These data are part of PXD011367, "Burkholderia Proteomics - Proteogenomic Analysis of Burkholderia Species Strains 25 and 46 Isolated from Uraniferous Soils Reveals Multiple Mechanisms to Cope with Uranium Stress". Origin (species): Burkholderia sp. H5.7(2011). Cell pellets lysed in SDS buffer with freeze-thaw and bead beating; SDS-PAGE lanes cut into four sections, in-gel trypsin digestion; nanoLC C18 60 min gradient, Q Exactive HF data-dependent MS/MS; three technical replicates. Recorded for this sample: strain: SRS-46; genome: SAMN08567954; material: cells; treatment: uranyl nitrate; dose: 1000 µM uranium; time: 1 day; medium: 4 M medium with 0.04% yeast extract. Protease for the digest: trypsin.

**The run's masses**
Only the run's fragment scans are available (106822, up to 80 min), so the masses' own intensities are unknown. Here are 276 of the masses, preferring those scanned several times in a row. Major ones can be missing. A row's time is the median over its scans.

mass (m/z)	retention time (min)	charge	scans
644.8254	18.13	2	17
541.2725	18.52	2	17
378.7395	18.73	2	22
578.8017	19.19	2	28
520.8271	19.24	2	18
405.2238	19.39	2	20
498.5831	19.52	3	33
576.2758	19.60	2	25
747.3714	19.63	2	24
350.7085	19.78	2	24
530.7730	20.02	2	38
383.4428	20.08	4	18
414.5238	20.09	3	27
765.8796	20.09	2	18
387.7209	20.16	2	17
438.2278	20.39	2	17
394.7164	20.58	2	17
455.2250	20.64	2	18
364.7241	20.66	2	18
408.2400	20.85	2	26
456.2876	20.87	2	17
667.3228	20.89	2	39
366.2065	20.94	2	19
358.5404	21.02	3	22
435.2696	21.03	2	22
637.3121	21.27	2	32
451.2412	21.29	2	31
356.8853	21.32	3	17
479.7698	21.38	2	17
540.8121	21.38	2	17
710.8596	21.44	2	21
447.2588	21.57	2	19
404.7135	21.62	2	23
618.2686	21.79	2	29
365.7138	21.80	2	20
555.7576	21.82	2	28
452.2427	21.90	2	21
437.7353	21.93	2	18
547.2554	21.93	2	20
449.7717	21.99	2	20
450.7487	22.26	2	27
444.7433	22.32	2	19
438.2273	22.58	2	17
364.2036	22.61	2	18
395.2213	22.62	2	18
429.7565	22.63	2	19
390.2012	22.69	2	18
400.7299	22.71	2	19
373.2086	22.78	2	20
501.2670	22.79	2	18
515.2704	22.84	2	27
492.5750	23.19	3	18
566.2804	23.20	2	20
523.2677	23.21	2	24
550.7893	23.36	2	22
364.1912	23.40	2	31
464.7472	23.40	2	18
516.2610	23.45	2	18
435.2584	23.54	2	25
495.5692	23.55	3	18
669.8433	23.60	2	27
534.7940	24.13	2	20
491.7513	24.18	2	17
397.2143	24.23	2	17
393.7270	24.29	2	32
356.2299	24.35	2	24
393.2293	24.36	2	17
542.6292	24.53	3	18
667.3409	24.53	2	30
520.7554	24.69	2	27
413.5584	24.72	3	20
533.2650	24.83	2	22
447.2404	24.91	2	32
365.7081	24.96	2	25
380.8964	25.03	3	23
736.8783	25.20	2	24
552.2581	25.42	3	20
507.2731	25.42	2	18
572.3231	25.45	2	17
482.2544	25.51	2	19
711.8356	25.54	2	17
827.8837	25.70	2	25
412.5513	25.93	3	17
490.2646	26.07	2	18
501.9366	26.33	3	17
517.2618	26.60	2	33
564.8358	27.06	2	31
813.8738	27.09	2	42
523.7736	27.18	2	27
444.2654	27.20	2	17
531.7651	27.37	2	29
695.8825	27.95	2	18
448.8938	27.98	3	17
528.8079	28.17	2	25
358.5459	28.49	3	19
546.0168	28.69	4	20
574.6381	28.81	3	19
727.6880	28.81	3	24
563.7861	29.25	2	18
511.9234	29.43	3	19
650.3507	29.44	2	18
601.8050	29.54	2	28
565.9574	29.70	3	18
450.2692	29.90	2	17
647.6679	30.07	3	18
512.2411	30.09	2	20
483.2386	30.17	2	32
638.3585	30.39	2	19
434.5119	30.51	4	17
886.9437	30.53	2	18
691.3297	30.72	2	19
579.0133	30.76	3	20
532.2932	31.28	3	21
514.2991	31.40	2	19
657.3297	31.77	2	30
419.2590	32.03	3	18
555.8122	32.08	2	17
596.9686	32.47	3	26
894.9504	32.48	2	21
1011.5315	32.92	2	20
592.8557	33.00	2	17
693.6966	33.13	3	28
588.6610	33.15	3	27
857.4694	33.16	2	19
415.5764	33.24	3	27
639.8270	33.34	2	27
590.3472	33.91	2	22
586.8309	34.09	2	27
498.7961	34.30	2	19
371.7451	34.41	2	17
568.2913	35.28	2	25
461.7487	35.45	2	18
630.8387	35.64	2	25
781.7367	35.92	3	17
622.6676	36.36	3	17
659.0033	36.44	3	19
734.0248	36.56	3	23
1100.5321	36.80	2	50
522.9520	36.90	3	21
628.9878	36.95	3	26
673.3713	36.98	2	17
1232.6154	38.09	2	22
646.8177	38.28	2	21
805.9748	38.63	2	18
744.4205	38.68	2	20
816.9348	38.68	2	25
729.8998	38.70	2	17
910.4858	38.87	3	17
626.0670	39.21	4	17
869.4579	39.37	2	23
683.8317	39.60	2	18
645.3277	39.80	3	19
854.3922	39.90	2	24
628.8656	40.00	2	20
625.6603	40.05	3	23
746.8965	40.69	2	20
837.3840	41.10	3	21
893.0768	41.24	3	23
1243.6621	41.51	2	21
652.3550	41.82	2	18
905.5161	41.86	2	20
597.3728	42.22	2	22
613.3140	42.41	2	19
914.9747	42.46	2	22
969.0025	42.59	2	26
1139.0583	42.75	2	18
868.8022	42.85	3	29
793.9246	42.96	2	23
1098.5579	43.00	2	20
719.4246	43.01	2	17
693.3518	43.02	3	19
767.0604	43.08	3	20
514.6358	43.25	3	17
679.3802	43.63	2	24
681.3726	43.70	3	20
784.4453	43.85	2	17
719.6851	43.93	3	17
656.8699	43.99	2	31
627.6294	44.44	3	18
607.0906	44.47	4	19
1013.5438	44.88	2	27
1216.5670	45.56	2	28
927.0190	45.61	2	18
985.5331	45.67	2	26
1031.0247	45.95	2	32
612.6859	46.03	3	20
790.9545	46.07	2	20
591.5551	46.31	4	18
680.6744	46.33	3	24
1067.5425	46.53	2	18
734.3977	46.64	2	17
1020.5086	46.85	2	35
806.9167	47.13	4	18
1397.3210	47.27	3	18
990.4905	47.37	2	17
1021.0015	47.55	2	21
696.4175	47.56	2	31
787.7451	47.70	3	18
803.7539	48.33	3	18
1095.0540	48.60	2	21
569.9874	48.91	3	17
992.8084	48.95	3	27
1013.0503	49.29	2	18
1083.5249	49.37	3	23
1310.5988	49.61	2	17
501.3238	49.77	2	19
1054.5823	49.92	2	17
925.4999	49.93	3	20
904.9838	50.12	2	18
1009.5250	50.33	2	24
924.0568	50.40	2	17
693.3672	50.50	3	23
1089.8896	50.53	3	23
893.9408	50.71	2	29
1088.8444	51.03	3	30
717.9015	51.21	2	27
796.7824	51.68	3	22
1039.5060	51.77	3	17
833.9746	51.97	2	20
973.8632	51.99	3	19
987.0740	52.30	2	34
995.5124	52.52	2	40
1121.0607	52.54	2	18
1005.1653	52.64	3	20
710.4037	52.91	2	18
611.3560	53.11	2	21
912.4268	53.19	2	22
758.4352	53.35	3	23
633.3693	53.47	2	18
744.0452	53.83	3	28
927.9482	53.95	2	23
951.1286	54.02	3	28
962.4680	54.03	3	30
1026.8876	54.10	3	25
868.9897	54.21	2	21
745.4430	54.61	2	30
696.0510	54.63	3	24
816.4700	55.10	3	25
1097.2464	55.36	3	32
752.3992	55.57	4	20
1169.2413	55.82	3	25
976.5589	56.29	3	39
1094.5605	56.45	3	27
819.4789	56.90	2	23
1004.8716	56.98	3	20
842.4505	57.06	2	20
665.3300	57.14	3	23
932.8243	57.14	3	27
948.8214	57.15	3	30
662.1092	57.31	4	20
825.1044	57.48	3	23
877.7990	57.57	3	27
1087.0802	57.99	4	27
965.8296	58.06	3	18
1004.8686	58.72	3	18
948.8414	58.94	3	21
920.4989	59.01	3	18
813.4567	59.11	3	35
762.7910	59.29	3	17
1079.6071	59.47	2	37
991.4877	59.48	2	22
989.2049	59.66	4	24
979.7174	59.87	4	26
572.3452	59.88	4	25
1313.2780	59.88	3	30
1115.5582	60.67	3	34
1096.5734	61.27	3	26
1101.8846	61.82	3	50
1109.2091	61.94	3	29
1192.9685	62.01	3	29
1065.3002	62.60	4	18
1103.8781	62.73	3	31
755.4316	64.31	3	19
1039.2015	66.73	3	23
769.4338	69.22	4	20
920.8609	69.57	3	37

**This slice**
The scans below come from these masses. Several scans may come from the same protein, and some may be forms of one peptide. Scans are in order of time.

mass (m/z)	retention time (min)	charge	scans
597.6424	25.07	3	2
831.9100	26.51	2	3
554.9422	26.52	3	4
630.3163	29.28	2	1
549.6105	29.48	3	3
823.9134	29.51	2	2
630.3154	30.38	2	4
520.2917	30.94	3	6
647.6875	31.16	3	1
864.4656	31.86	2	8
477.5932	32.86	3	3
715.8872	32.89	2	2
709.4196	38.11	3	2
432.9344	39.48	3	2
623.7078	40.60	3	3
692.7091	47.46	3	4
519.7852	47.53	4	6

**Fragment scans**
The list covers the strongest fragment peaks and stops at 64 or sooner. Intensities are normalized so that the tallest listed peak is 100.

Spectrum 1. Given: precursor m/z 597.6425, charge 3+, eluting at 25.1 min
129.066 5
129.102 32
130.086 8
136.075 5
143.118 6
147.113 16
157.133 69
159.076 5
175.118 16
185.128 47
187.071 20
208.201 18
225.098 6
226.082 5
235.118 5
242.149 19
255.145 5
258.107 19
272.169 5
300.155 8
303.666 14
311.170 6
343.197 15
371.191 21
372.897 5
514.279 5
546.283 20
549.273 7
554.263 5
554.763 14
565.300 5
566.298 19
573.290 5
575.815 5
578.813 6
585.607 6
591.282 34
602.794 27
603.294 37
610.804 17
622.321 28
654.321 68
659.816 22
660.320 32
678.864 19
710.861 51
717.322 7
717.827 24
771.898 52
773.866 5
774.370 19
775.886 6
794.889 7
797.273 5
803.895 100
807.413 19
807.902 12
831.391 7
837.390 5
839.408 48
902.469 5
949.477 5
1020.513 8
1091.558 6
Explained peaks:
y1 +K 147.113
y9 949.477
y10 +A 1020.513
y11 +A 1091.558
y11++ 546.283
y12++ +E 610.804
y13++ +S 654.321
y14++ +L 710.861
y16++ +GE 803.895
y17++ +A 839.408
b2 +LA 185.128
b3 +G 242.149
b4 +E 371.191
y1-H2O 129.102
y1-NH3 130.086
y13-CH4SO++ 622.321
y14-CH4SO++ 678.864
y16-CH4SO++ 771.898
y16-H2O++ 794.889
y17-CH4SO++ 807.413
a2 157.133
a4 343.197
int AG 129.066
int GE-CO 159.076
int GE 187.071
int AGE 258.107
int GEL 300.155
Peptide: LAGELSEAAEGRGGAM[Oxidation]KK
Match confidence: secure
Protein: Small ribosomal subunit protein uS7 (rpsG, A0A081V0Z0, Burkholderia cepacia)

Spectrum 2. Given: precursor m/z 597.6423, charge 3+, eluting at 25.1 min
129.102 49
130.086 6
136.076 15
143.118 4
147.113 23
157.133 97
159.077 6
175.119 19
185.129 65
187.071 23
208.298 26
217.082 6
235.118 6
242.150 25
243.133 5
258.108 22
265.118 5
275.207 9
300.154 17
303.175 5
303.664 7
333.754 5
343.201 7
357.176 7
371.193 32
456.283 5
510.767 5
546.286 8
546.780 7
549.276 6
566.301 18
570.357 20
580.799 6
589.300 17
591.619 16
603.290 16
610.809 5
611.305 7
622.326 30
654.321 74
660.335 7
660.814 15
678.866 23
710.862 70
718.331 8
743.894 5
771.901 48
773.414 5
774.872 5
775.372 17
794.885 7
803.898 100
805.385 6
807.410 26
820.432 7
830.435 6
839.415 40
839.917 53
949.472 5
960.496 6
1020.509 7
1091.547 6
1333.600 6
The same precursor as scan 1 and at about the same time. Recurring here: scan 1's y10, y11, y11++, y12++, y13++, y14++, y16++ and y17++.
Explained peaks:
y1 +K 147.113
y2 +K 275.207
y8 820.432
y9 +E 949.472
y10 +A 1020.509
y10++ 510.767
y11 +A 1091.547
y11++ 546.286
y12++ +E 610.809
y13++ +S 654.321
y14++ +L 710.862
y15++ +E 775.372
y16++ +G 803.898
y17++ +A 839.415
b2 +LA 185.129
b3 +G 242.150
b4 +E 371.193
y1-H2O 129.102
y1-NH3 130.086
y13-CH4SO++ 622.326
y14-CH4SO++ 678.866
y16-CH4SO++ 771.901
y16-H2O++ 794.885
y17-CH4SO++ 807.410
a2 157.133
int GE-CO 159.077
int GE 187.071
int SE 217.082
int EL 243.133
int AGE 258.108
int GEL 300.154
y12++ isotope 611.305
y17++ isotope 839.917
Peptide: LAGELSEAAEGRGGAM[Oxidation]KK
Match confidence: secure
Protein: Small ribosomal subunit protein uS7 (rpsG, A0A081V0Z0, Burkholderia cepacia)

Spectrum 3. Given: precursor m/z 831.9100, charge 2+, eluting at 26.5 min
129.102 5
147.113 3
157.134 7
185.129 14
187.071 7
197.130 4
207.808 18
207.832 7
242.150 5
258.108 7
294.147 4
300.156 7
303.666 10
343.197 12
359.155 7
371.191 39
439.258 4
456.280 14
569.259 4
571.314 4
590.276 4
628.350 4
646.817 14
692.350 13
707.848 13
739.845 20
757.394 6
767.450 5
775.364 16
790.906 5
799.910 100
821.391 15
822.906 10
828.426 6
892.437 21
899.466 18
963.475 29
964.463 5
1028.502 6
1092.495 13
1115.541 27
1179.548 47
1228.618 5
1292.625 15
Compared with scan 2, this peptide measures about 128.10 Da lighter. Recurring here: scan 2's b2, b3, b4 and y1. Moved by the same mass, divided by the ion's charge: scan 2's y9 to 821.391 (y8 here), y13++ to 590.276 (y12++ here), y14++ to 646.817 (y13++ here), y16++ to 739.845 (y15++ here), y17++ to 775.364 (y16++ here).
Explained peaks:
y1 +K 147.113
y2 +M[Oxidation] 294.147
y7 692.350
y8 +E 821.391
y9 +A 892.437
y10 +A 963.475
y11 +E 1092.495
y12 +S 1179.548
y12++ 590.276
y13 +L 1292.625
y13++ 646.817
y15++ +GE 739.845
y16++ +A 775.364
b2 +LA 185.129
b3 +G 242.150
b4 +E 371.191
b6 +LS 571.314
b11 1028.502
y1-H2O 129.102
y7-CH4SO 628.350
y8-CH4SO 757.394
y10-CH4SO 899.466
y12-CH4SO 1115.541
y15-CH4SO++ 707.848
a2 157.134
a4 343.197
p-CH4SO++ 799.910
p-H2O++ 822.906
int GE 187.071
int AGE 258.108
int GEL 300.156
int SEAA 359.155
Peptide: LAGELSEAAEGRGGAM[Oxidation]K
Match confidence: secure
Protein: Small ribosomal subunit protein uS7 (rpsG, A0A081V0Z0, Burkholderia cepacia)

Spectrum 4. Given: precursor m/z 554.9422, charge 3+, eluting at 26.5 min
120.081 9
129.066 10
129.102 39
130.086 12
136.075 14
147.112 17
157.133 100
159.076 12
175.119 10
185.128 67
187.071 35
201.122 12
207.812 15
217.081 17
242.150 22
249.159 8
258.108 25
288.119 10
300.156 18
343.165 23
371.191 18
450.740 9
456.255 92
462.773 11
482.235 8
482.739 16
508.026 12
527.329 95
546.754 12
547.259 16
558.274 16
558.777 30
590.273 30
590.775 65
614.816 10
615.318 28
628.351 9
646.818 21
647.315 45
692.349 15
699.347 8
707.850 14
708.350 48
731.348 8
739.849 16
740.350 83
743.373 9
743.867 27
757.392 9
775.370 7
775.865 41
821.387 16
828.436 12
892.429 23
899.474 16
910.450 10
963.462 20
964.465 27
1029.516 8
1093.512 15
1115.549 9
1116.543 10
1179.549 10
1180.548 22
Same neutral mass as scan 3, in a different charge state and at about the same time. Shared peaks include scan 3's y8, y9, y10, y12, y12++, y13++, y15++ and y16++.
Explained peaks:
y1 +K 147.112
y7 692.349
y8 +E 821.387
y9 +A 892.429
y10 +A 963.462
y10++ 482.235
y11++ +E 546.754
y12 +S 1179.549
y12++ 590.273
y13++ +L 646.818
y15++ +GE 739.849
y16++ +A 775.370
b2 +LA 185.128
b3 +G 242.150
b4 +E 371.191
y1-H2O 129.102
y1-NH3 130.086
y7-CH4SO 628.351
y8-CH4SO 757.392
y9-CH4SO 828.436
y10-CH4SO 899.474
y12-CH4SO++ 558.274
y13-CH4SO++ 614.816
y15-CH4SO++ 707.850
a2 157.133
int AGE 258.108
int SEA 288.119
int GEL 300.156
Peptide: LAGELSEAAEGRGGAM[Oxidation]K
Match confidence: secure
Protein: Small ribosomal subunit protein uS7 (rpsG, A0A081V0Z0, Burkholderia cepacia)

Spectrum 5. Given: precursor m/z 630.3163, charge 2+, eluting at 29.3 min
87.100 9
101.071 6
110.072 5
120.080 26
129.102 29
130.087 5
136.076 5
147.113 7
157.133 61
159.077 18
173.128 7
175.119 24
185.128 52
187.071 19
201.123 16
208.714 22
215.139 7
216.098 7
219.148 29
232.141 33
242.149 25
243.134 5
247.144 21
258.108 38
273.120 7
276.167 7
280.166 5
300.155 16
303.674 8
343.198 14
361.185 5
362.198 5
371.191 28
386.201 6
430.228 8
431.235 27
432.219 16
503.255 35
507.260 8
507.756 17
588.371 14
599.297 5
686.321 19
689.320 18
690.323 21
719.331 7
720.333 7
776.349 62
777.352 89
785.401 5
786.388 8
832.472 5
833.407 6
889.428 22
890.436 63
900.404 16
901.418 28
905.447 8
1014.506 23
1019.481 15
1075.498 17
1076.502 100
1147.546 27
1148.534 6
Against scan 4, the neutral mass is about 403.19 Da lighter. Recurring here: that scan's b2, b3 and b4. Shifted by that mass: that scan's y12 to 776.349 (y7 here).
Explained peaks:
y1 +R 175.119
y2 +G 232.141
y3 +E 361.185
y4 +A 432.219
y5 +A 503.255
y6 +E[Carbamidomethyl] 689.320
y7 +S 776.349
y8 +L 889.428
y10 +GE 1075.498
b2 +LA 185.128
b3 +G 242.149
b4 +E 371.191
a2 157.133
a4 343.198
int AGE 258.108
int GEL 300.155
Peptide: LAGELSE[Carbamidomethyl]AAEGR
Match confidence: probable
Protein: Small ribosomal subunit protein uS7 (rpsG, A0A081V0Z0, Burkholderia cepacia)

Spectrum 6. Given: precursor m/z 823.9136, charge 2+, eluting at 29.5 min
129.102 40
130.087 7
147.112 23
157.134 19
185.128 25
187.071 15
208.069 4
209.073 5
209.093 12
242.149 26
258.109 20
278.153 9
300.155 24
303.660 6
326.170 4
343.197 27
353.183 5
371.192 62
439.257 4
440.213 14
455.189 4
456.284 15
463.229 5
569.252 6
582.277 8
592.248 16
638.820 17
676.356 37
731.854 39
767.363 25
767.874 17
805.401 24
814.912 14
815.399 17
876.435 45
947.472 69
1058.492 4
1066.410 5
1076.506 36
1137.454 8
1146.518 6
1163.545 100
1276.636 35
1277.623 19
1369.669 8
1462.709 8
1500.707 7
Against scan 4, the neutral mass is about 15.99 Da lighter. Shared peaks include that scan's b2, b3, b4 and y1. Moved by the same mass: that scan's y7 to 676.356, y8 to 805.401, y9 to 876.435, y10 to 947.472, y12 to 1163.545.
Explained peaks:
y1 +K 147.112
y2 +M 278.153
y5 +GGA 463.229
y7 +GR 676.356
y8 +E 805.401
y9 +A 876.435
y10 +A 947.472
y11 +E 1076.506
y12 +S 1163.545
y12++ 582.277
y13 +L 1276.636
y13++ 638.820
y15 +GE 1462.709
y15++ 731.854
y16++ +A 767.363
b2 +LA 185.128
b3 +G 242.149
b4 +E 371.192
b15 1369.669
b16 +M 1500.707
y1-H2O 129.102
y1-NH3 130.087
y12-NH3 1146.518
b4-H2O 353.183
a2 157.134
a4 343.197
p-H2O++ 814.912
p-NH3++ 815.399
int GE 187.071
int AGE 258.109
int GEL 300.155
Peptide: LAGELSEAAEGRGGAMK
Match confidence: secure
Protein: Small ribosomal subunit protein uS7 (rpsG, A0A081V0Z0, Burkholderia cepacia)

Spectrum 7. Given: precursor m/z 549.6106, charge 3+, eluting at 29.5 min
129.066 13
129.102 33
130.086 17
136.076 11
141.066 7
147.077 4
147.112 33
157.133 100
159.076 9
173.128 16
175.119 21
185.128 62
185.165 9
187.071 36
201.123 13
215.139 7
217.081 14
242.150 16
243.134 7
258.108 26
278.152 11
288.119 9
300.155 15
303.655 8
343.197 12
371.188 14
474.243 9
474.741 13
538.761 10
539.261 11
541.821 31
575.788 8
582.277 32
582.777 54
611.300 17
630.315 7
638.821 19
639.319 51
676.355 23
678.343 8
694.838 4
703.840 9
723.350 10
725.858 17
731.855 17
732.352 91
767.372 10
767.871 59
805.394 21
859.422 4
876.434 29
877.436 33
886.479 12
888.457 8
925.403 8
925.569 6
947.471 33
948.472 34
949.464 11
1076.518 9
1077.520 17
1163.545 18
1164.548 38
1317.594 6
Same neutral mass as scan 6, at another charge and at about the same time. Shared peaks include scan 6's y9, y10, y11, y12, y12++, y13++, y15++ and y16++.
Explained peaks:
y1 +K 147.112
y2 +M 278.152
y7 676.355
y8 +E 805.394
y9 +A 876.434
y10 +A 947.471
y10++ 474.243
y11 +E 1076.518
y11++ 538.761
y12 +S 1163.545
y12++ 582.277
y13++ +L 638.821
y15++ +GE 731.855
y16++ +A 767.372
b2 +LA 185.128
b3 +G 242.150
b4 +E 371.188
y1-H2O 129.102
y1-NH3 130.086
a2 157.133
a4 343.197
int AGE 258.108
int SEA 288.119
int GEL 300.155
y11++ isotope 539.261
y9 isotope 877.436
y10 isotope 948.472
Peptide: LAGELSEAAEGRGGAMK
Match confidence: secure
Protein: Small ribosomal subunit protein uS7 (rpsG, A0A081V0Z0, Burkholderia cepacia)

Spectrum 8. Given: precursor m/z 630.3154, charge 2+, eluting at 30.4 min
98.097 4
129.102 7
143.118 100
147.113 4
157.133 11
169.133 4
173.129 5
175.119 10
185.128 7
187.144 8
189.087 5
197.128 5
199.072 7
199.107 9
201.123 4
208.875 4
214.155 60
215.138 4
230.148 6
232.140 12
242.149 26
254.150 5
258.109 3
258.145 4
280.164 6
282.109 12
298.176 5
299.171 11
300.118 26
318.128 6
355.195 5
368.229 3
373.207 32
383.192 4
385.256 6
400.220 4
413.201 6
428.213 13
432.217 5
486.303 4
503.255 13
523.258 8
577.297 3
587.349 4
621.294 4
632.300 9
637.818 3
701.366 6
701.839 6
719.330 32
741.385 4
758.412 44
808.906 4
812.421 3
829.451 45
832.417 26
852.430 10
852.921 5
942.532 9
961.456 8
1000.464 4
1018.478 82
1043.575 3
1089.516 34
The same precursor as scan 5. A modification may sit on another residue here, which would move the fragments between the two sites. Shared peaks include that scan's y1, y2, y4 and y5.
Explained peaks:
y1 +R 175.119
y2 +G 232.140
y4 +AE 432.217
y5 +A 503.255
y6 +E 632.300
y7 +S 719.330
y8 +L 832.417
y9 +E 961.456
y10 +G 1018.478
y11 +A 1089.516
b2 +[Carbamidomethyl]-LA 242.149
b3 +G 299.171
b4 +E 428.213
y10-H2O 1000.464
a1 143.118
a2 214.155
a4 400.220
int LS-CO 173.129
int LS 201.123
int AGE 258.109
Peptide: [Carbamidomethyl]-LAGELSEAAEGR
Match confidence: favoured
Protein: Small ribosomal subunit protein uS7 (rpsG, A0A081V0Z0, Burkholderia cepacia), if the peptide is right

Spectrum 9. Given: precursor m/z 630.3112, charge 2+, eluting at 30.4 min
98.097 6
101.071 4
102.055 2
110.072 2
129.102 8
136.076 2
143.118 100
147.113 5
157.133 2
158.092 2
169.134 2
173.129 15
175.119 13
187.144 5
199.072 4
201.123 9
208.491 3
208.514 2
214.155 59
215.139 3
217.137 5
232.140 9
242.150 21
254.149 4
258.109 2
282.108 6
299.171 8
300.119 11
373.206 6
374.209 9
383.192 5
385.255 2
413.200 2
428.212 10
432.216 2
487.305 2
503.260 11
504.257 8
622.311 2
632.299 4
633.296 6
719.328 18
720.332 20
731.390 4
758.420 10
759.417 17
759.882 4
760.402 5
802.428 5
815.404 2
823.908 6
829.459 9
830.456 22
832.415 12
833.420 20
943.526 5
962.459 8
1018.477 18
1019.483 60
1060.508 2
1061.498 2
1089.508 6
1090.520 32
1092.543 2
The same precursor as scan 5. A modification may sit on another residue here, which would move the fragments between the two sites. Recurring here: that scan's y1, y2, y4 and y5.
Explained peaks:
y1 +R 175.119
y2 +G 232.140
y4 +AE 432.216
y5 +A 503.260
y6 +E 632.299
y7 +S 719.328
y8 +L 832.415
y10 +GE 1018.477
y11 +A 1089.508
b2 +[Carbamidomethyl]-LA 242.150
b3 +G 299.171
b4 +E 428.212
y1-NH3 158.092
a1 143.118
a2 214.155
int LS-CO 173.129
int LS 201.123
int AGE 258.109
immonium E 102.055
Peptide: [Carbamidomethyl]-LAGELSEAAEGR
Match confidence: probable
Protein: Small ribosomal subunit protein uS7 (rpsG, A0A081V0Z0, Burkholderia cepacia)

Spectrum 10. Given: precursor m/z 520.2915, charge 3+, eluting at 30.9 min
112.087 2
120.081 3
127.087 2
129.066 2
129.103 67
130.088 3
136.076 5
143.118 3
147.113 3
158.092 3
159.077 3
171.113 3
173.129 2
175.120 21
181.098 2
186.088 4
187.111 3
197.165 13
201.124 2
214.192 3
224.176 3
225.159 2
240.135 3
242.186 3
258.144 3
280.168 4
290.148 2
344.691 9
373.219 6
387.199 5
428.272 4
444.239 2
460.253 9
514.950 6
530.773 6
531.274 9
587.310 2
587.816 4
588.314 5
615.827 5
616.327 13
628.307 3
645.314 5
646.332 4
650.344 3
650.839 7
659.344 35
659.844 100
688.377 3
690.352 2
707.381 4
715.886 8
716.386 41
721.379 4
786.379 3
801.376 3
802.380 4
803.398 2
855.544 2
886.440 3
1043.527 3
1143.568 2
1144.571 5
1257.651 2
Explained peaks:
y1 +R 175.120
y2 +D 290.148
y4++ +IR 280.168
y5 +E 688.377
y5++ 344.691
y6 +D 803.398
y9++ +GTV 530.773
y10++ +L 587.310
y11++ +G 615.827
y12++ +S 659.344
y13++ +I 715.886
b2 +KI 242.186
y1-NH3 158.092
y6-NH3 786.379
y9-NH3 1043.527
y12-H2O++ 650.344
y13-NH3++ 707.381
b2-H2O 224.176
b2-NH3 225.159
a2 214.192
int ISG-H2O 240.135
int ISG 258.144
immonium R-NH3 112.087
Peptide: KISGLGTVDEIRDR
Match confidence: secure
Protein: a variant or close relative of Adenylate kinase (adk, A0AA88Z8J3, Burkholderia cepacia)

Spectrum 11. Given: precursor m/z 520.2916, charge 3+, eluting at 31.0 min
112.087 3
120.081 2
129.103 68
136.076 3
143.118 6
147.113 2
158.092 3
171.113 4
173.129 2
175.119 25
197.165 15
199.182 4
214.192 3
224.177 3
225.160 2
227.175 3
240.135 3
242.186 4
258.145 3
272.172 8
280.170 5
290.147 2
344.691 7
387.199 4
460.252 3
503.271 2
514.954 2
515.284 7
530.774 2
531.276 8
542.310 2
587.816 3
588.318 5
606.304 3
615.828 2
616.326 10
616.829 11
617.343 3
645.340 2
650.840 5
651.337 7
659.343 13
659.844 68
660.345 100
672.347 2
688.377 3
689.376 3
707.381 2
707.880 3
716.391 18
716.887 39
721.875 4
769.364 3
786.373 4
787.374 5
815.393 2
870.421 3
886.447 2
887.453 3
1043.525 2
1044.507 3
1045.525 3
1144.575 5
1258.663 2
Same precursor as scan 10 and at about the same time. Shared peaks include that scan's y1, y2, y4++, y5, y5++, y9++, y11++ and y12++.
Explained peaks:
y1 +R 175.119
y2 +D 290.147
y4++ +IR 280.170
y5 +E 688.377
y5++ 344.691
y9++ 530.774
y11++ +GL 615.828
y12++ +S 659.343
b2 +KI 242.186
y1-NH3 158.092
y4-NH3 542.310
y6-NH3 786.373
b2-H2O 224.177
b2-NH3 225.160
a2 214.192
immonium R-NH3 112.087
Peptide: KISGLGTVDEIRDR
Match confidence: secure
Protein: a variant or close relative of Adenylate kinase (adk, A0AA88Z8J3, Burkholderia cepacia)

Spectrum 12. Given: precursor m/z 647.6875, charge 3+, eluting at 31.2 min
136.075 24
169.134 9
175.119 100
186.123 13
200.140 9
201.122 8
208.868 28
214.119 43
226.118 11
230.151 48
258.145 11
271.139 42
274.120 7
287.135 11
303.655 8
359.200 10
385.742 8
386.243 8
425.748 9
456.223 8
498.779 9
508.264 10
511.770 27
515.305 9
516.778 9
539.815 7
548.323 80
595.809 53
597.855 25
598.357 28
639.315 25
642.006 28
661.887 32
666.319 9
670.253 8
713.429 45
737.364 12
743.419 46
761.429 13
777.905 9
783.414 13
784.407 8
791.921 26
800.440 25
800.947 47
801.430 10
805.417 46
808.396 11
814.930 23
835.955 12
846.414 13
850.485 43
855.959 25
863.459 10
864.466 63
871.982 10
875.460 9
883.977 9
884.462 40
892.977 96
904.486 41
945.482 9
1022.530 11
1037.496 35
Explained peaks:
y1 +R 175.119
y4 +PSR 515.305
y6++ +VR 385.742
y9++ +PVE 548.323
y10++ +V 597.855
y11++ +Q 661.887
y12++ +Y 743.419
y13++ +N 800.440
y14++ +A 835.955
y15++ +G 864.466
y16++ +G 892.977
b2 +[Carbamidomethyl]-VG 214.119
b3 +G 271.139
b5 +AN 456.223
b8 +YQV 846.414
b16++ 883.977
y9-NH3++ 539.815
y13-NH3++ 791.921
y15-NH3++ 855.959
y16-NH3++ 884.462
b16-NH3++ 875.460
a2 186.123
p-NH3+++ 642.006
immonium Y 136.075
y6++ isotope 386.243
y10++ isotope 598.357
y13++ isotope 800.947
Peptide: [Carbamidomethyl]-VGGANYQVPVEVRPSRR
Match confidence: probable
Protein: Small ribosomal subunit protein uS7 (rpsG, A0A081V0Z0, Burkholderia cepacia)

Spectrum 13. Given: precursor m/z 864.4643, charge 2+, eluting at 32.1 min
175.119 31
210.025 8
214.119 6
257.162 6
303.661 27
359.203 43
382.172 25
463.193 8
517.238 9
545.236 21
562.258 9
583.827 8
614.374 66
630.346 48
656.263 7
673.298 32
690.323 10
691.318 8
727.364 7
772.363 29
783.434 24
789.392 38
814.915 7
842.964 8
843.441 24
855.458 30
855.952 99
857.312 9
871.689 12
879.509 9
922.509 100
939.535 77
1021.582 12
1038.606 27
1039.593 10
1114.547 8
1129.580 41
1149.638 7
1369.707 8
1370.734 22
Explained peaks:
y1 +R 175.119
y3 +PS 359.203
y5 +VR 614.374
y8 +PVE 939.535
y9 +V 1038.606
y10++ +Q 583.827
y15++ 814.915
b3 +VGG 214.119
b6 +ANY 562.258
b7 +Q 690.323
b8 +V 789.392
b11 +PVE 1114.547
b13 +VR 1369.707
y8-NH3 922.509
y9-NH3 1021.582
y10-NH3 1149.638
b5-NH3 382.172
b6-NH3 545.236
b7-NH3 673.298
b8-NH3 772.363
p-H2O++ 855.458
p-NH3++ 855.952
Peptide: VGGANYQVPVEVRPSR
Match confidence: secure
Protein: Small ribosomal subunit protein uS7 (rpsG, A0A081V0Z0, Burkholderia cepacia)

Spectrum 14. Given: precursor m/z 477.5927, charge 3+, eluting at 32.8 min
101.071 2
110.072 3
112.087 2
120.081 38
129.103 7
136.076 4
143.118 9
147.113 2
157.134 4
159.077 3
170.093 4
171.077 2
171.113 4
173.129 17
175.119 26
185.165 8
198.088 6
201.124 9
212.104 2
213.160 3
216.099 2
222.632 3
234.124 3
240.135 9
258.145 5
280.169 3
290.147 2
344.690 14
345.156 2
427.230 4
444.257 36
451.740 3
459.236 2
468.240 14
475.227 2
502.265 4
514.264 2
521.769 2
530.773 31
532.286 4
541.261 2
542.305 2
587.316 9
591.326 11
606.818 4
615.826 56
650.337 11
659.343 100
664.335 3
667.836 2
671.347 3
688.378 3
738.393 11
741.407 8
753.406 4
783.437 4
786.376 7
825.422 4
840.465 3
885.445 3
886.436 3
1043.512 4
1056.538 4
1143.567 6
Compared with scan 10, the neutral mass is about 128.10 Da lighter. The peaks in common include scan 10's y2, y4++, y5, y5++, y9++, y10++, y11++ and y12++.
Explained peaks:
y1 +R 175.119
y2 +D 290.147
y4++ +IR 280.169
y5 +E 688.378
y5++ 344.690
y7++ +VD 451.740
y8++ +T 502.265
y9++ +G 530.773
y10++ +L 587.316
y11++ +G 615.826
y12++ +S 659.343
b2 +IS 201.124
b3 +G 258.145
y4-NH3 542.305
y5-NH3 671.347
y6-NH3 786.376
y7-NH3 885.445
y9-NH3 1043.512
y9-H2O++ 521.769
y11-H2O++ 606.818
y12-H2O++ 650.337
b3-H2O 240.135
a2 173.129
int GL-CO 143.118
int GT 159.077
int GL 171.113
int DEIR 514.264
immonium R-NH3 112.087
Peptide: ISGLGTVDEIRDR
Match confidence: secure
Protein: a variant or close relative of Adenylate kinase (adk, A0AA88Z8J3, Burkholderia cepacia)

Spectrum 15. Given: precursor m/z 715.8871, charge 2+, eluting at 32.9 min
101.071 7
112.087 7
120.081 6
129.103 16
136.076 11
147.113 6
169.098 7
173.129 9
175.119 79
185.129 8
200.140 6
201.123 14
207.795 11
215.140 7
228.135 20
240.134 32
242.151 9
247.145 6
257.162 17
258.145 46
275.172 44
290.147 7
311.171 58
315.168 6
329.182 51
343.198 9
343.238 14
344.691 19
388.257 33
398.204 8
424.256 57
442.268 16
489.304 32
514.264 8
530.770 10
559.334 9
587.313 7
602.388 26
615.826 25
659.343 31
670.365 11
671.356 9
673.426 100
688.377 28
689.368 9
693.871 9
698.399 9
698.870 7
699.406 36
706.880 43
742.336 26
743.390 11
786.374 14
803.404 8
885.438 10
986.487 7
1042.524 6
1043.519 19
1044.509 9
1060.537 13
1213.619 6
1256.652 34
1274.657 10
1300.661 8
Same neutral mass as scan 14, in a different charge state and at about the same time. Recurring here: scan 14's b3, y1, y2, y5, y9++, y10++, y11++ and y12++.
Explained peaks:
y1 +R 175.119
y2 +D 290.147
y4 +IR 559.334
y5 +E 688.377
y6 +D 803.404
y9 +GTV 1060.537
y9++ 530.770
y10++ +L 587.313
y11++ +G 615.826
y12++ +S 659.343
b2 +IS 201.123
b3 +G 258.145
b8 743.390
b12 1256.652
y5-H2O 670.365
y5-NH3 671.356
y6-NH3 786.374
y7-NH3 885.438
y8-NH3 986.487
y9-H2O 1042.524
y9-NH3 1043.519
y11-NH3 1213.619
y12-NH3 1300.661
b3-H2O 240.134
a2 173.129
p-H2O++ 706.880
int GLG 228.135
int SGLG 315.168
int GLGT 329.182
int DEIR 514.264
immonium R-NH3 112.087
Peptide: ISGLGTVDEIRDR
Match confidence: secure
Protein: a variant or close relative of Adenylate kinase (adk, A0AA88Z8J3, Burkholderia cepacia)

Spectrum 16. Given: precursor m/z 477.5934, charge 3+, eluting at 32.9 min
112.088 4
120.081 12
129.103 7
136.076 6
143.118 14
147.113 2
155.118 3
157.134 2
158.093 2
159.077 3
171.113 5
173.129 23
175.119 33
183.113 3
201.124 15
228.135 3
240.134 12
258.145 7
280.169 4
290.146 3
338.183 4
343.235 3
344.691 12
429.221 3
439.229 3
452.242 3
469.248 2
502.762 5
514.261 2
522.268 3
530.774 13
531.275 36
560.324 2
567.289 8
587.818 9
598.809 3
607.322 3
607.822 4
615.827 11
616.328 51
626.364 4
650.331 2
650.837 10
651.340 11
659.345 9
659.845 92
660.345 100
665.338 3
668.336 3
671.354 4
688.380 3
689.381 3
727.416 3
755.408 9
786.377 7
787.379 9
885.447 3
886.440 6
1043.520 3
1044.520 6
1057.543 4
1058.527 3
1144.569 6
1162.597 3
Same neutral mass as scan 15, at another charge and at about the same time. Shared peaks include that scan's b2, b3, y1, y2, y5, y9++, y11++ and y12++.
Explained peaks:
y1 +R 175.119
y2 +D 290.146
y4++ +IR 280.169
y5 +E 688.380
y5++ 344.691
y9++ 530.774
y11++ +GL 615.827
y12++ +S 659.345
b2 +IS 201.124
b3 +G 258.145
y1-NH3 158.093
y3-NH3 429.221
y5-NH3 671.354
y6-NH3 786.377
y7-NH3 885.447
y9-NH3 1043.520
y12-H2O++ 650.331
b2-H2O 183.113
b3-H2O 240.134
a2 173.129
int GLG 228.135
int DEIR 514.261
immonium R-NH3 112.088
Peptide: ISGLGTVDEIRDR
Match confidence: secure
Protein: a variant or close relative of Adenylate kinase (adk, A0AA88Z8J3, Burkholderia cepacia)

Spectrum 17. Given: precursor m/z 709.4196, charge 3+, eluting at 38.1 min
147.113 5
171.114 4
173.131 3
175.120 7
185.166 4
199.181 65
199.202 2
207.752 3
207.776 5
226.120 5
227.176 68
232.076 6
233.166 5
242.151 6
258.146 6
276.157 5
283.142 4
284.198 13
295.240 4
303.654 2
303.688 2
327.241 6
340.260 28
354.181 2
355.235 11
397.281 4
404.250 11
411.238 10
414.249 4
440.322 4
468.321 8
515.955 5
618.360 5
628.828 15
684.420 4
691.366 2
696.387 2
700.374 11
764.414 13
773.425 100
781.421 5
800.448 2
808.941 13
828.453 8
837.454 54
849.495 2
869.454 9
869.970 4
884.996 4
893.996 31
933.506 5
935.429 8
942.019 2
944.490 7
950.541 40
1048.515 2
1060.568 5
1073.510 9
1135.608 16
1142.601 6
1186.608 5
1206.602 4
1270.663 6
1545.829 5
Explained peaks:
y1 +K 147.113
y2 +E 276.157
y3 +K 404.250
y7 849.495
y10 +GTQ 1135.608
y13++ +AGK 696.387
y15 +PG 1545.829
y15++ 773.425
y16++ +A 808.941
y17++ +G 837.454
y18++ +L 893.996
y19++ +L 950.541
b2 +LI 227.176
b3 +L 340.260
y2-H2O 258.146
y9-H2O 1060.568
y15-H2O++ 764.414
y17-H2O++ 828.453
y18-H2O++ 884.996
y19-NH3++ 942.019
a2 199.181
int LG 171.114
int GAP 226.120
int LGA 242.151
int GAPG 283.142
int LLG 284.198
int LLGA 355.235
int ILLG 397.281
int PGAGK 411.238
Peptide: LILLGAPGAGKGTQANFIKEK
Match confidence: secure
Protein: Adenylate kinase (adk, A0AA88Z8J3, Burkholderia cepacia)

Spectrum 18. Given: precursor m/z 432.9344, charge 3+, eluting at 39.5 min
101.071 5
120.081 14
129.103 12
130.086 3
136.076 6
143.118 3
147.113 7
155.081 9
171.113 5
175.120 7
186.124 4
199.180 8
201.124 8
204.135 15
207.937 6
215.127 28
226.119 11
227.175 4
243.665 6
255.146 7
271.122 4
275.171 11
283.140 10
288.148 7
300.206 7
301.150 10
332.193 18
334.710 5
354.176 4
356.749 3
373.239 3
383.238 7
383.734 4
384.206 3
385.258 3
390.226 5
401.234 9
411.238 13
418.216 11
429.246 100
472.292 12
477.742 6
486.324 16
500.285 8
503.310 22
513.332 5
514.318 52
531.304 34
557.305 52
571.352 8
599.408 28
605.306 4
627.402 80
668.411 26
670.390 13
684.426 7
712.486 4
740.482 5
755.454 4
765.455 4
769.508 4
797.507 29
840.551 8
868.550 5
Explained peaks:
y1 +K 147.113
y2 +G 204.135
y3 +A 275.171
y4 +G 332.193
y5 +P 429.246
y5++ 215.127
y6 +A 500.285
y7 +G 557.305
y8 +L 670.390
b2 +MR 288.148
b3 +L 401.234
b4 +I 514.318
b5 +L 627.402
b6 +L 740.482
b7 +G 797.507
b8 +A 868.550
y1-H2O 129.103
y1-NH3 130.086
y2-H2O 186.124
b2-NH3 271.122
b3-NH3 384.206
a3 373.239
a4 486.324
a5 599.408
a6 712.486
a7 769.508
a8 840.551
int LG-CO 143.118
int PG 155.081
int LG 171.113
int LI-CO 199.180
int GAP 226.119
int LI 227.175
int GAPG 283.140
Peptide: MRLILLGAPGAGK
Match confidence: secure
Protein: Adenylate kinase (adk, A0AA88Z8J3, Burkholderia cepacia)

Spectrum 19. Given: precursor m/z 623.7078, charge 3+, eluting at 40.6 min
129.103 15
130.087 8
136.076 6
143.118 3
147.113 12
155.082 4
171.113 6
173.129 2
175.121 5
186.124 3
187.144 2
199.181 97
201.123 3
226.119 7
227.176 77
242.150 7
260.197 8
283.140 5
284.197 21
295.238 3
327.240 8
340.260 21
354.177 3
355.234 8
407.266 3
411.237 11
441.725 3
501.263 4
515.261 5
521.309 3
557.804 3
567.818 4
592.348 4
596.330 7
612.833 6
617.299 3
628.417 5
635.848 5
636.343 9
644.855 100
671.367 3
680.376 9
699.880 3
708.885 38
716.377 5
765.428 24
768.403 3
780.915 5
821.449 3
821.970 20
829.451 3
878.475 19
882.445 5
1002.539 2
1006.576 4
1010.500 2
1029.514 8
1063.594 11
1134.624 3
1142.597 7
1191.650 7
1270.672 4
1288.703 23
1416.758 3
Against scan 17, this peptide measures about 257.14 Da lighter. The peaks in common include that scan's b2, b3 and y1. Shifted by that mass, divided by the ion's charge: scan 17's y7 to 592.348 (y5 here), y10 to 878.475 (y8 here), y13++ to 567.818 (y11++ here), y15 to 1288.703 (y13 here), y15++ to 644.855 (y13++ here).
Explained peaks:
y1 +K 147.113
y2 +I 260.197
y3 +F 407.266
y4 +N 521.309
y5 +A 592.348
y7 +TQ 821.449
y8 +G 878.475
y9 +K 1006.576
y10 +G 1063.594
y11 +A 1134.624
y11++ 567.818
y12 +G 1191.650
y12++ 596.330
y13 +P 1288.703
y13++ 644.855
y14++ +A 680.376
y15 +G 1416.758
y15++ 708.885
y16++ +L 765.428
y17++ +L 821.970
b2 +LI 227.176
b3 +L 340.260
y1-H2O 129.103
y1-NH3 130.087
y13-H2O++ 635.848
y13-NH3++ 636.343
y14-H2O++ 671.367
y15-H2O++ 699.880
a2 199.181
int LG-CO 143.118
int PG 155.082
int LG 171.113
int GK 186.124
int GAP 226.119
int LGA 242.150
int GAPG 283.140
int LLG 284.197
int LLGA 355.234
int PGAGK 411.237
Peptide: LILLGAPGAGKGTQANFIK
Match confidence: secure
Protein: Adenylate kinase (adk, A0AA88Z8J3, Burkholderia cepacia)

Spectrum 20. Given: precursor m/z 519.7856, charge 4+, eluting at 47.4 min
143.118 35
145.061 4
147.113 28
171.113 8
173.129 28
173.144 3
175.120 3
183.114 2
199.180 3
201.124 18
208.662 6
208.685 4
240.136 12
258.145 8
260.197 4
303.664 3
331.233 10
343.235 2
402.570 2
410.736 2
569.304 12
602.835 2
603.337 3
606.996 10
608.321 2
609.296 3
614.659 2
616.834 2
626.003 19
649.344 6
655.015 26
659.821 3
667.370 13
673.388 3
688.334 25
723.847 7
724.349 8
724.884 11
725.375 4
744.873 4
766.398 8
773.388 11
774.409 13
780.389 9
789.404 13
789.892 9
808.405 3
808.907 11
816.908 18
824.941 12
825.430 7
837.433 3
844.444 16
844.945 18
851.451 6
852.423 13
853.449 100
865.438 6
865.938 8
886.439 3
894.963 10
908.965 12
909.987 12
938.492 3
Compared with scan 15, the neutral mass is about 645.35 Da heavier. Shared peaks include that scan's b2 and b3. Moved by the same mass, divided by the ion's charge: that scan's y9++ to 853.449 (y15++ here), y10++ to 909.987 (y16++ here), y11++ to 938.492 (y17++ here).
Explained peaks:
y1 +K 147.113
y2 +L 260.197
y3 +A 331.233
y7++ 410.736
y10++ +IRD 602.835
y11++ +E 667.370
y12++ +D 724.884
y13++ +V 774.409
y14++ +T 824.941
y15++ +G 853.449
y15+++ 569.304
y16++ +L 909.987
y16+++ 606.996
y17++ +G 938.492
y17+++ 626.003
y18+++ +S 655.015
b2 +IS 201.124
b3 +G 258.145
b17++ 908.965
y15-H2O++ 844.444
y15-NH3++ 844.945
b2-H2O 183.114
b3-H2O 240.136
b8-H2O 725.375
a2 173.129
int GL-CO 143.118
int SG 145.061
int GL 171.113
y10++ isotope 603.337
Peptide: ISGLGTVDEIRDRAFDALK
Match confidence: secure
Protein: a variant or close relative of Adenylate kinase (adk, A0AA88Z8J3, Burkholderia cepacia)

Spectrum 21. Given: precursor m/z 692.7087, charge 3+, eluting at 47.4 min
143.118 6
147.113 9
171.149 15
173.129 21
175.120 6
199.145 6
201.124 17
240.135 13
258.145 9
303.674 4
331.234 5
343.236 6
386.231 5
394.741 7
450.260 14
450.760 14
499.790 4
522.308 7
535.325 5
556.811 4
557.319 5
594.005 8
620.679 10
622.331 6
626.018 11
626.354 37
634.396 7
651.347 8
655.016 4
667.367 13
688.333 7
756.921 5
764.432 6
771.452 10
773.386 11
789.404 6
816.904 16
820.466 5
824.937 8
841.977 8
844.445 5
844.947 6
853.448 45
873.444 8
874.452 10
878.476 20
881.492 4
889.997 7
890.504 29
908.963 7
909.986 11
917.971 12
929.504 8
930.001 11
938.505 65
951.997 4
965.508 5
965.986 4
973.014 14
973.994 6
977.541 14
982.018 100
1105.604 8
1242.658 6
The same neutral mass as scan 20, in a different charge state and at about the same time. Recurring here: that scan's y1, y3, y11++, y14++, y15++, y16++, y17++ and y18+++.
Explained peaks:
y1 +K 147.113
y3 +AL 331.234
y7 820.466
y11++ 667.367
y14++ +TVD 824.937
y15++ +G 853.448
y16++ +L 909.986
y17++ +G 938.505
y18++ +S 982.018
y18+++ 655.016
b2 +IS 201.124
b3 +G 258.145
b16++ 873.444
b17++ +A 908.963
b18++ +L 965.508
y15-H2O++ 844.445
y17-H2O++ 929.504
y18-H2O++ 973.014
b3-H2O 240.135
a2 173.129
y15-H2O++ isotope 844.947
y17-H2O++ isotope 930.001
Peptide: ISGLGTVDEIRDRAFDALK
Match confidence: secure
Protein: a variant or close relative of Adenylate kinase (adk, A0AA88Z8J3, Burkholderia cepacia)

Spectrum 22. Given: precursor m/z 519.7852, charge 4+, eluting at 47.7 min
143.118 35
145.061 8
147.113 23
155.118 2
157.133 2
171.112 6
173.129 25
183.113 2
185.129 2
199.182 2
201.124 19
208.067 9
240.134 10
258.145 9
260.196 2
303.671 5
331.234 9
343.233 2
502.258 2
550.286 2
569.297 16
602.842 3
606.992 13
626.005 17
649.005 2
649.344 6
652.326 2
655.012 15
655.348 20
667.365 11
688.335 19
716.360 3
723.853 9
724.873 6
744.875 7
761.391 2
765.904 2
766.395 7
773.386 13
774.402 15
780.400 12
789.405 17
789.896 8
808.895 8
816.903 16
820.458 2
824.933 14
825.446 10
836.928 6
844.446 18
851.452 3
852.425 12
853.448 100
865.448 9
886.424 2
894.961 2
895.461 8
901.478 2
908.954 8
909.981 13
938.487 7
The same precursor as scan 20 and at about the same time. Shared peaks include that scan's y14++, y15++, y15+++, y16++, y16+++, y17++, y17+++ and y18+++.
Explained peaks:
y1 +K 147.113
y2 +L 260.196
y3 +A 331.234
y7 820.458
y10++ +IRD 602.842
y11++ +E 667.365
y12++ +D 724.873
y13++ +V 774.402
y14++ +T 824.933
y14+++ 550.286
y15++ +G 853.448
y15+++ 569.297
y16++ +L 909.981
y16+++ 606.992
y17++ +G 938.487
y17+++ 626.005
y18+++ +S 655.012
b2 +IS 201.124
b3 +G 258.145
b17++ 908.954
y12-NH3++ 716.360
y13-NH3++ 765.904
y15-H2O++ 844.446
y16-NH3++ 901.478
b2-H2O 183.113
b3-H2O 240.134
a2 173.129
int GL-CO 143.118
int SG 145.061
int AL-CO 157.133
int GL 171.112
int AL 185.129
y18+++ isotope 655.348
Peptide: ISGLGTVDEIRDRAFDALK
Match confidence: secure
Protein: a variant or close relative of Adenylate kinase (adk, A0AA88Z8J3, Burkholderia cepacia)

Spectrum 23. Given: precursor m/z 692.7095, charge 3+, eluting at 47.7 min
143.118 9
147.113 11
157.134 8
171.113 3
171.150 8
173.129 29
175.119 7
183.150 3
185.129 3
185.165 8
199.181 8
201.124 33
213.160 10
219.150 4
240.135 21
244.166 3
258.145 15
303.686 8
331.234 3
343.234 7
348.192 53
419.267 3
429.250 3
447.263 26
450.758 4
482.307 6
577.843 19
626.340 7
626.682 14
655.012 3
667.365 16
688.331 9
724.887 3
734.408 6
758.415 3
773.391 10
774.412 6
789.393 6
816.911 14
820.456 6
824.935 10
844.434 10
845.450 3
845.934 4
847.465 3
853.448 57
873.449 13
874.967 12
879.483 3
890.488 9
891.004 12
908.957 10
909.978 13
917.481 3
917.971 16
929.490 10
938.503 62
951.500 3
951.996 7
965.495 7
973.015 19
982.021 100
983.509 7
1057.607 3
Same precursor as scan 21 and at about the same time. Recurring here: that scan's y7, y11++, y14++, y15++, y16++, y17++, y18++ and y18+++.
Explained peaks:
y1 +K 147.113
y3 +AL 331.234
y7 820.456
y11++ 667.365
y12++ +D 724.887
y13++ +V 774.412
y14++ +T 824.935
y15++ +G 853.448
y16++ +L 909.978
y17++ +G 938.503
y18++ +S 982.021
y18+++ 655.012
b2 +IS 201.124
b3 +G 258.145
b16++ 873.449
b17++ +A 908.957
b18++ +L 965.495
y8-H2O 917.481
y15-H2O++ 844.434
y17-H2O++ 929.490
y18-H2O++ 973.015
b3-H2O 240.135
a2 173.129
int GL-CO 143.118
int AL-CO 157.134
int GL 171.113
int AL 185.129
Peptide: ISGLGTVDEIRDRAFDALK
Match confidence: secure
Protein: a variant or close relative of Adenylate kinase (adk, A0AA88Z8J3, Burkholderia cepacia)

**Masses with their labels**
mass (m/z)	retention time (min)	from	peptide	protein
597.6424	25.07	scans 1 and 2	LAGELSEAAEGRGGAM[Oxidation]KK	rpsG
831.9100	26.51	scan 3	LAGELSEAAEGRGGAM[Oxidation]K	rpsG
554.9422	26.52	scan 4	LAGELSEAAEGRGGAM[Oxidation]K	rpsG
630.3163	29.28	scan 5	LAGELSE[Carbamidomethyl]AAEGR	rpsG
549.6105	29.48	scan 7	LAGELSEAAEGRGGAMK	rpsG
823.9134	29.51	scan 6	LAGELSEAAEGRGGAMK	rpsG
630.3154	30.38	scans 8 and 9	[Carbamidomethyl]-LAGELSEAAEGR	rpsG
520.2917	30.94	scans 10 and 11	KISGLGTVDEIRDR	a variant or close relative of adk
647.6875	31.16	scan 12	[Carbamidomethyl]-VGGANYQVPVEVRPSRR	rpsG
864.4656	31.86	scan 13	VGGANYQVPVEVRPSR	rpsG
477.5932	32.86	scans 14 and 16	ISGLGTVDEIRDR	a variant or close relative of adk
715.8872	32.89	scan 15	ISGLGTVDEIRDR	a variant or close relative of adk
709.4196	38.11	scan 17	LILLGAPGAGKGTQANFIKEK	adk
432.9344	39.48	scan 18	MRLILLGAPGAGK	adk
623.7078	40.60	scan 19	LILLGAPGAGKGTQANFIK	adk
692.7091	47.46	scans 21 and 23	ISGLGTVDEIRDRAFDALK	a variant or close relative of adk
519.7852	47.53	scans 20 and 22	ISGLGTVDEIRDRAFDALK	a variant or close relative of adk

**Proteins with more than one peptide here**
- Scans 1, 2, 3, 4, 5, 6, 7, 9, 12 and 13: 5 peptides of Small ribosomal subunit protein uS7 (rpsG, A0A081V0Z0, Burkholderia cepacia). These scans cover residues 80-96 and 120-137 of its 156 residues. Scan 8 may belong here too.
- Scans 10, 11, 14, 15, 16, 17, 18, 19, 20, 21, 22 and 23: 6 peptides of Adenylate kinase (adk, A0AA88Z8J3, Burkholderia cepacia) or of its close relatives.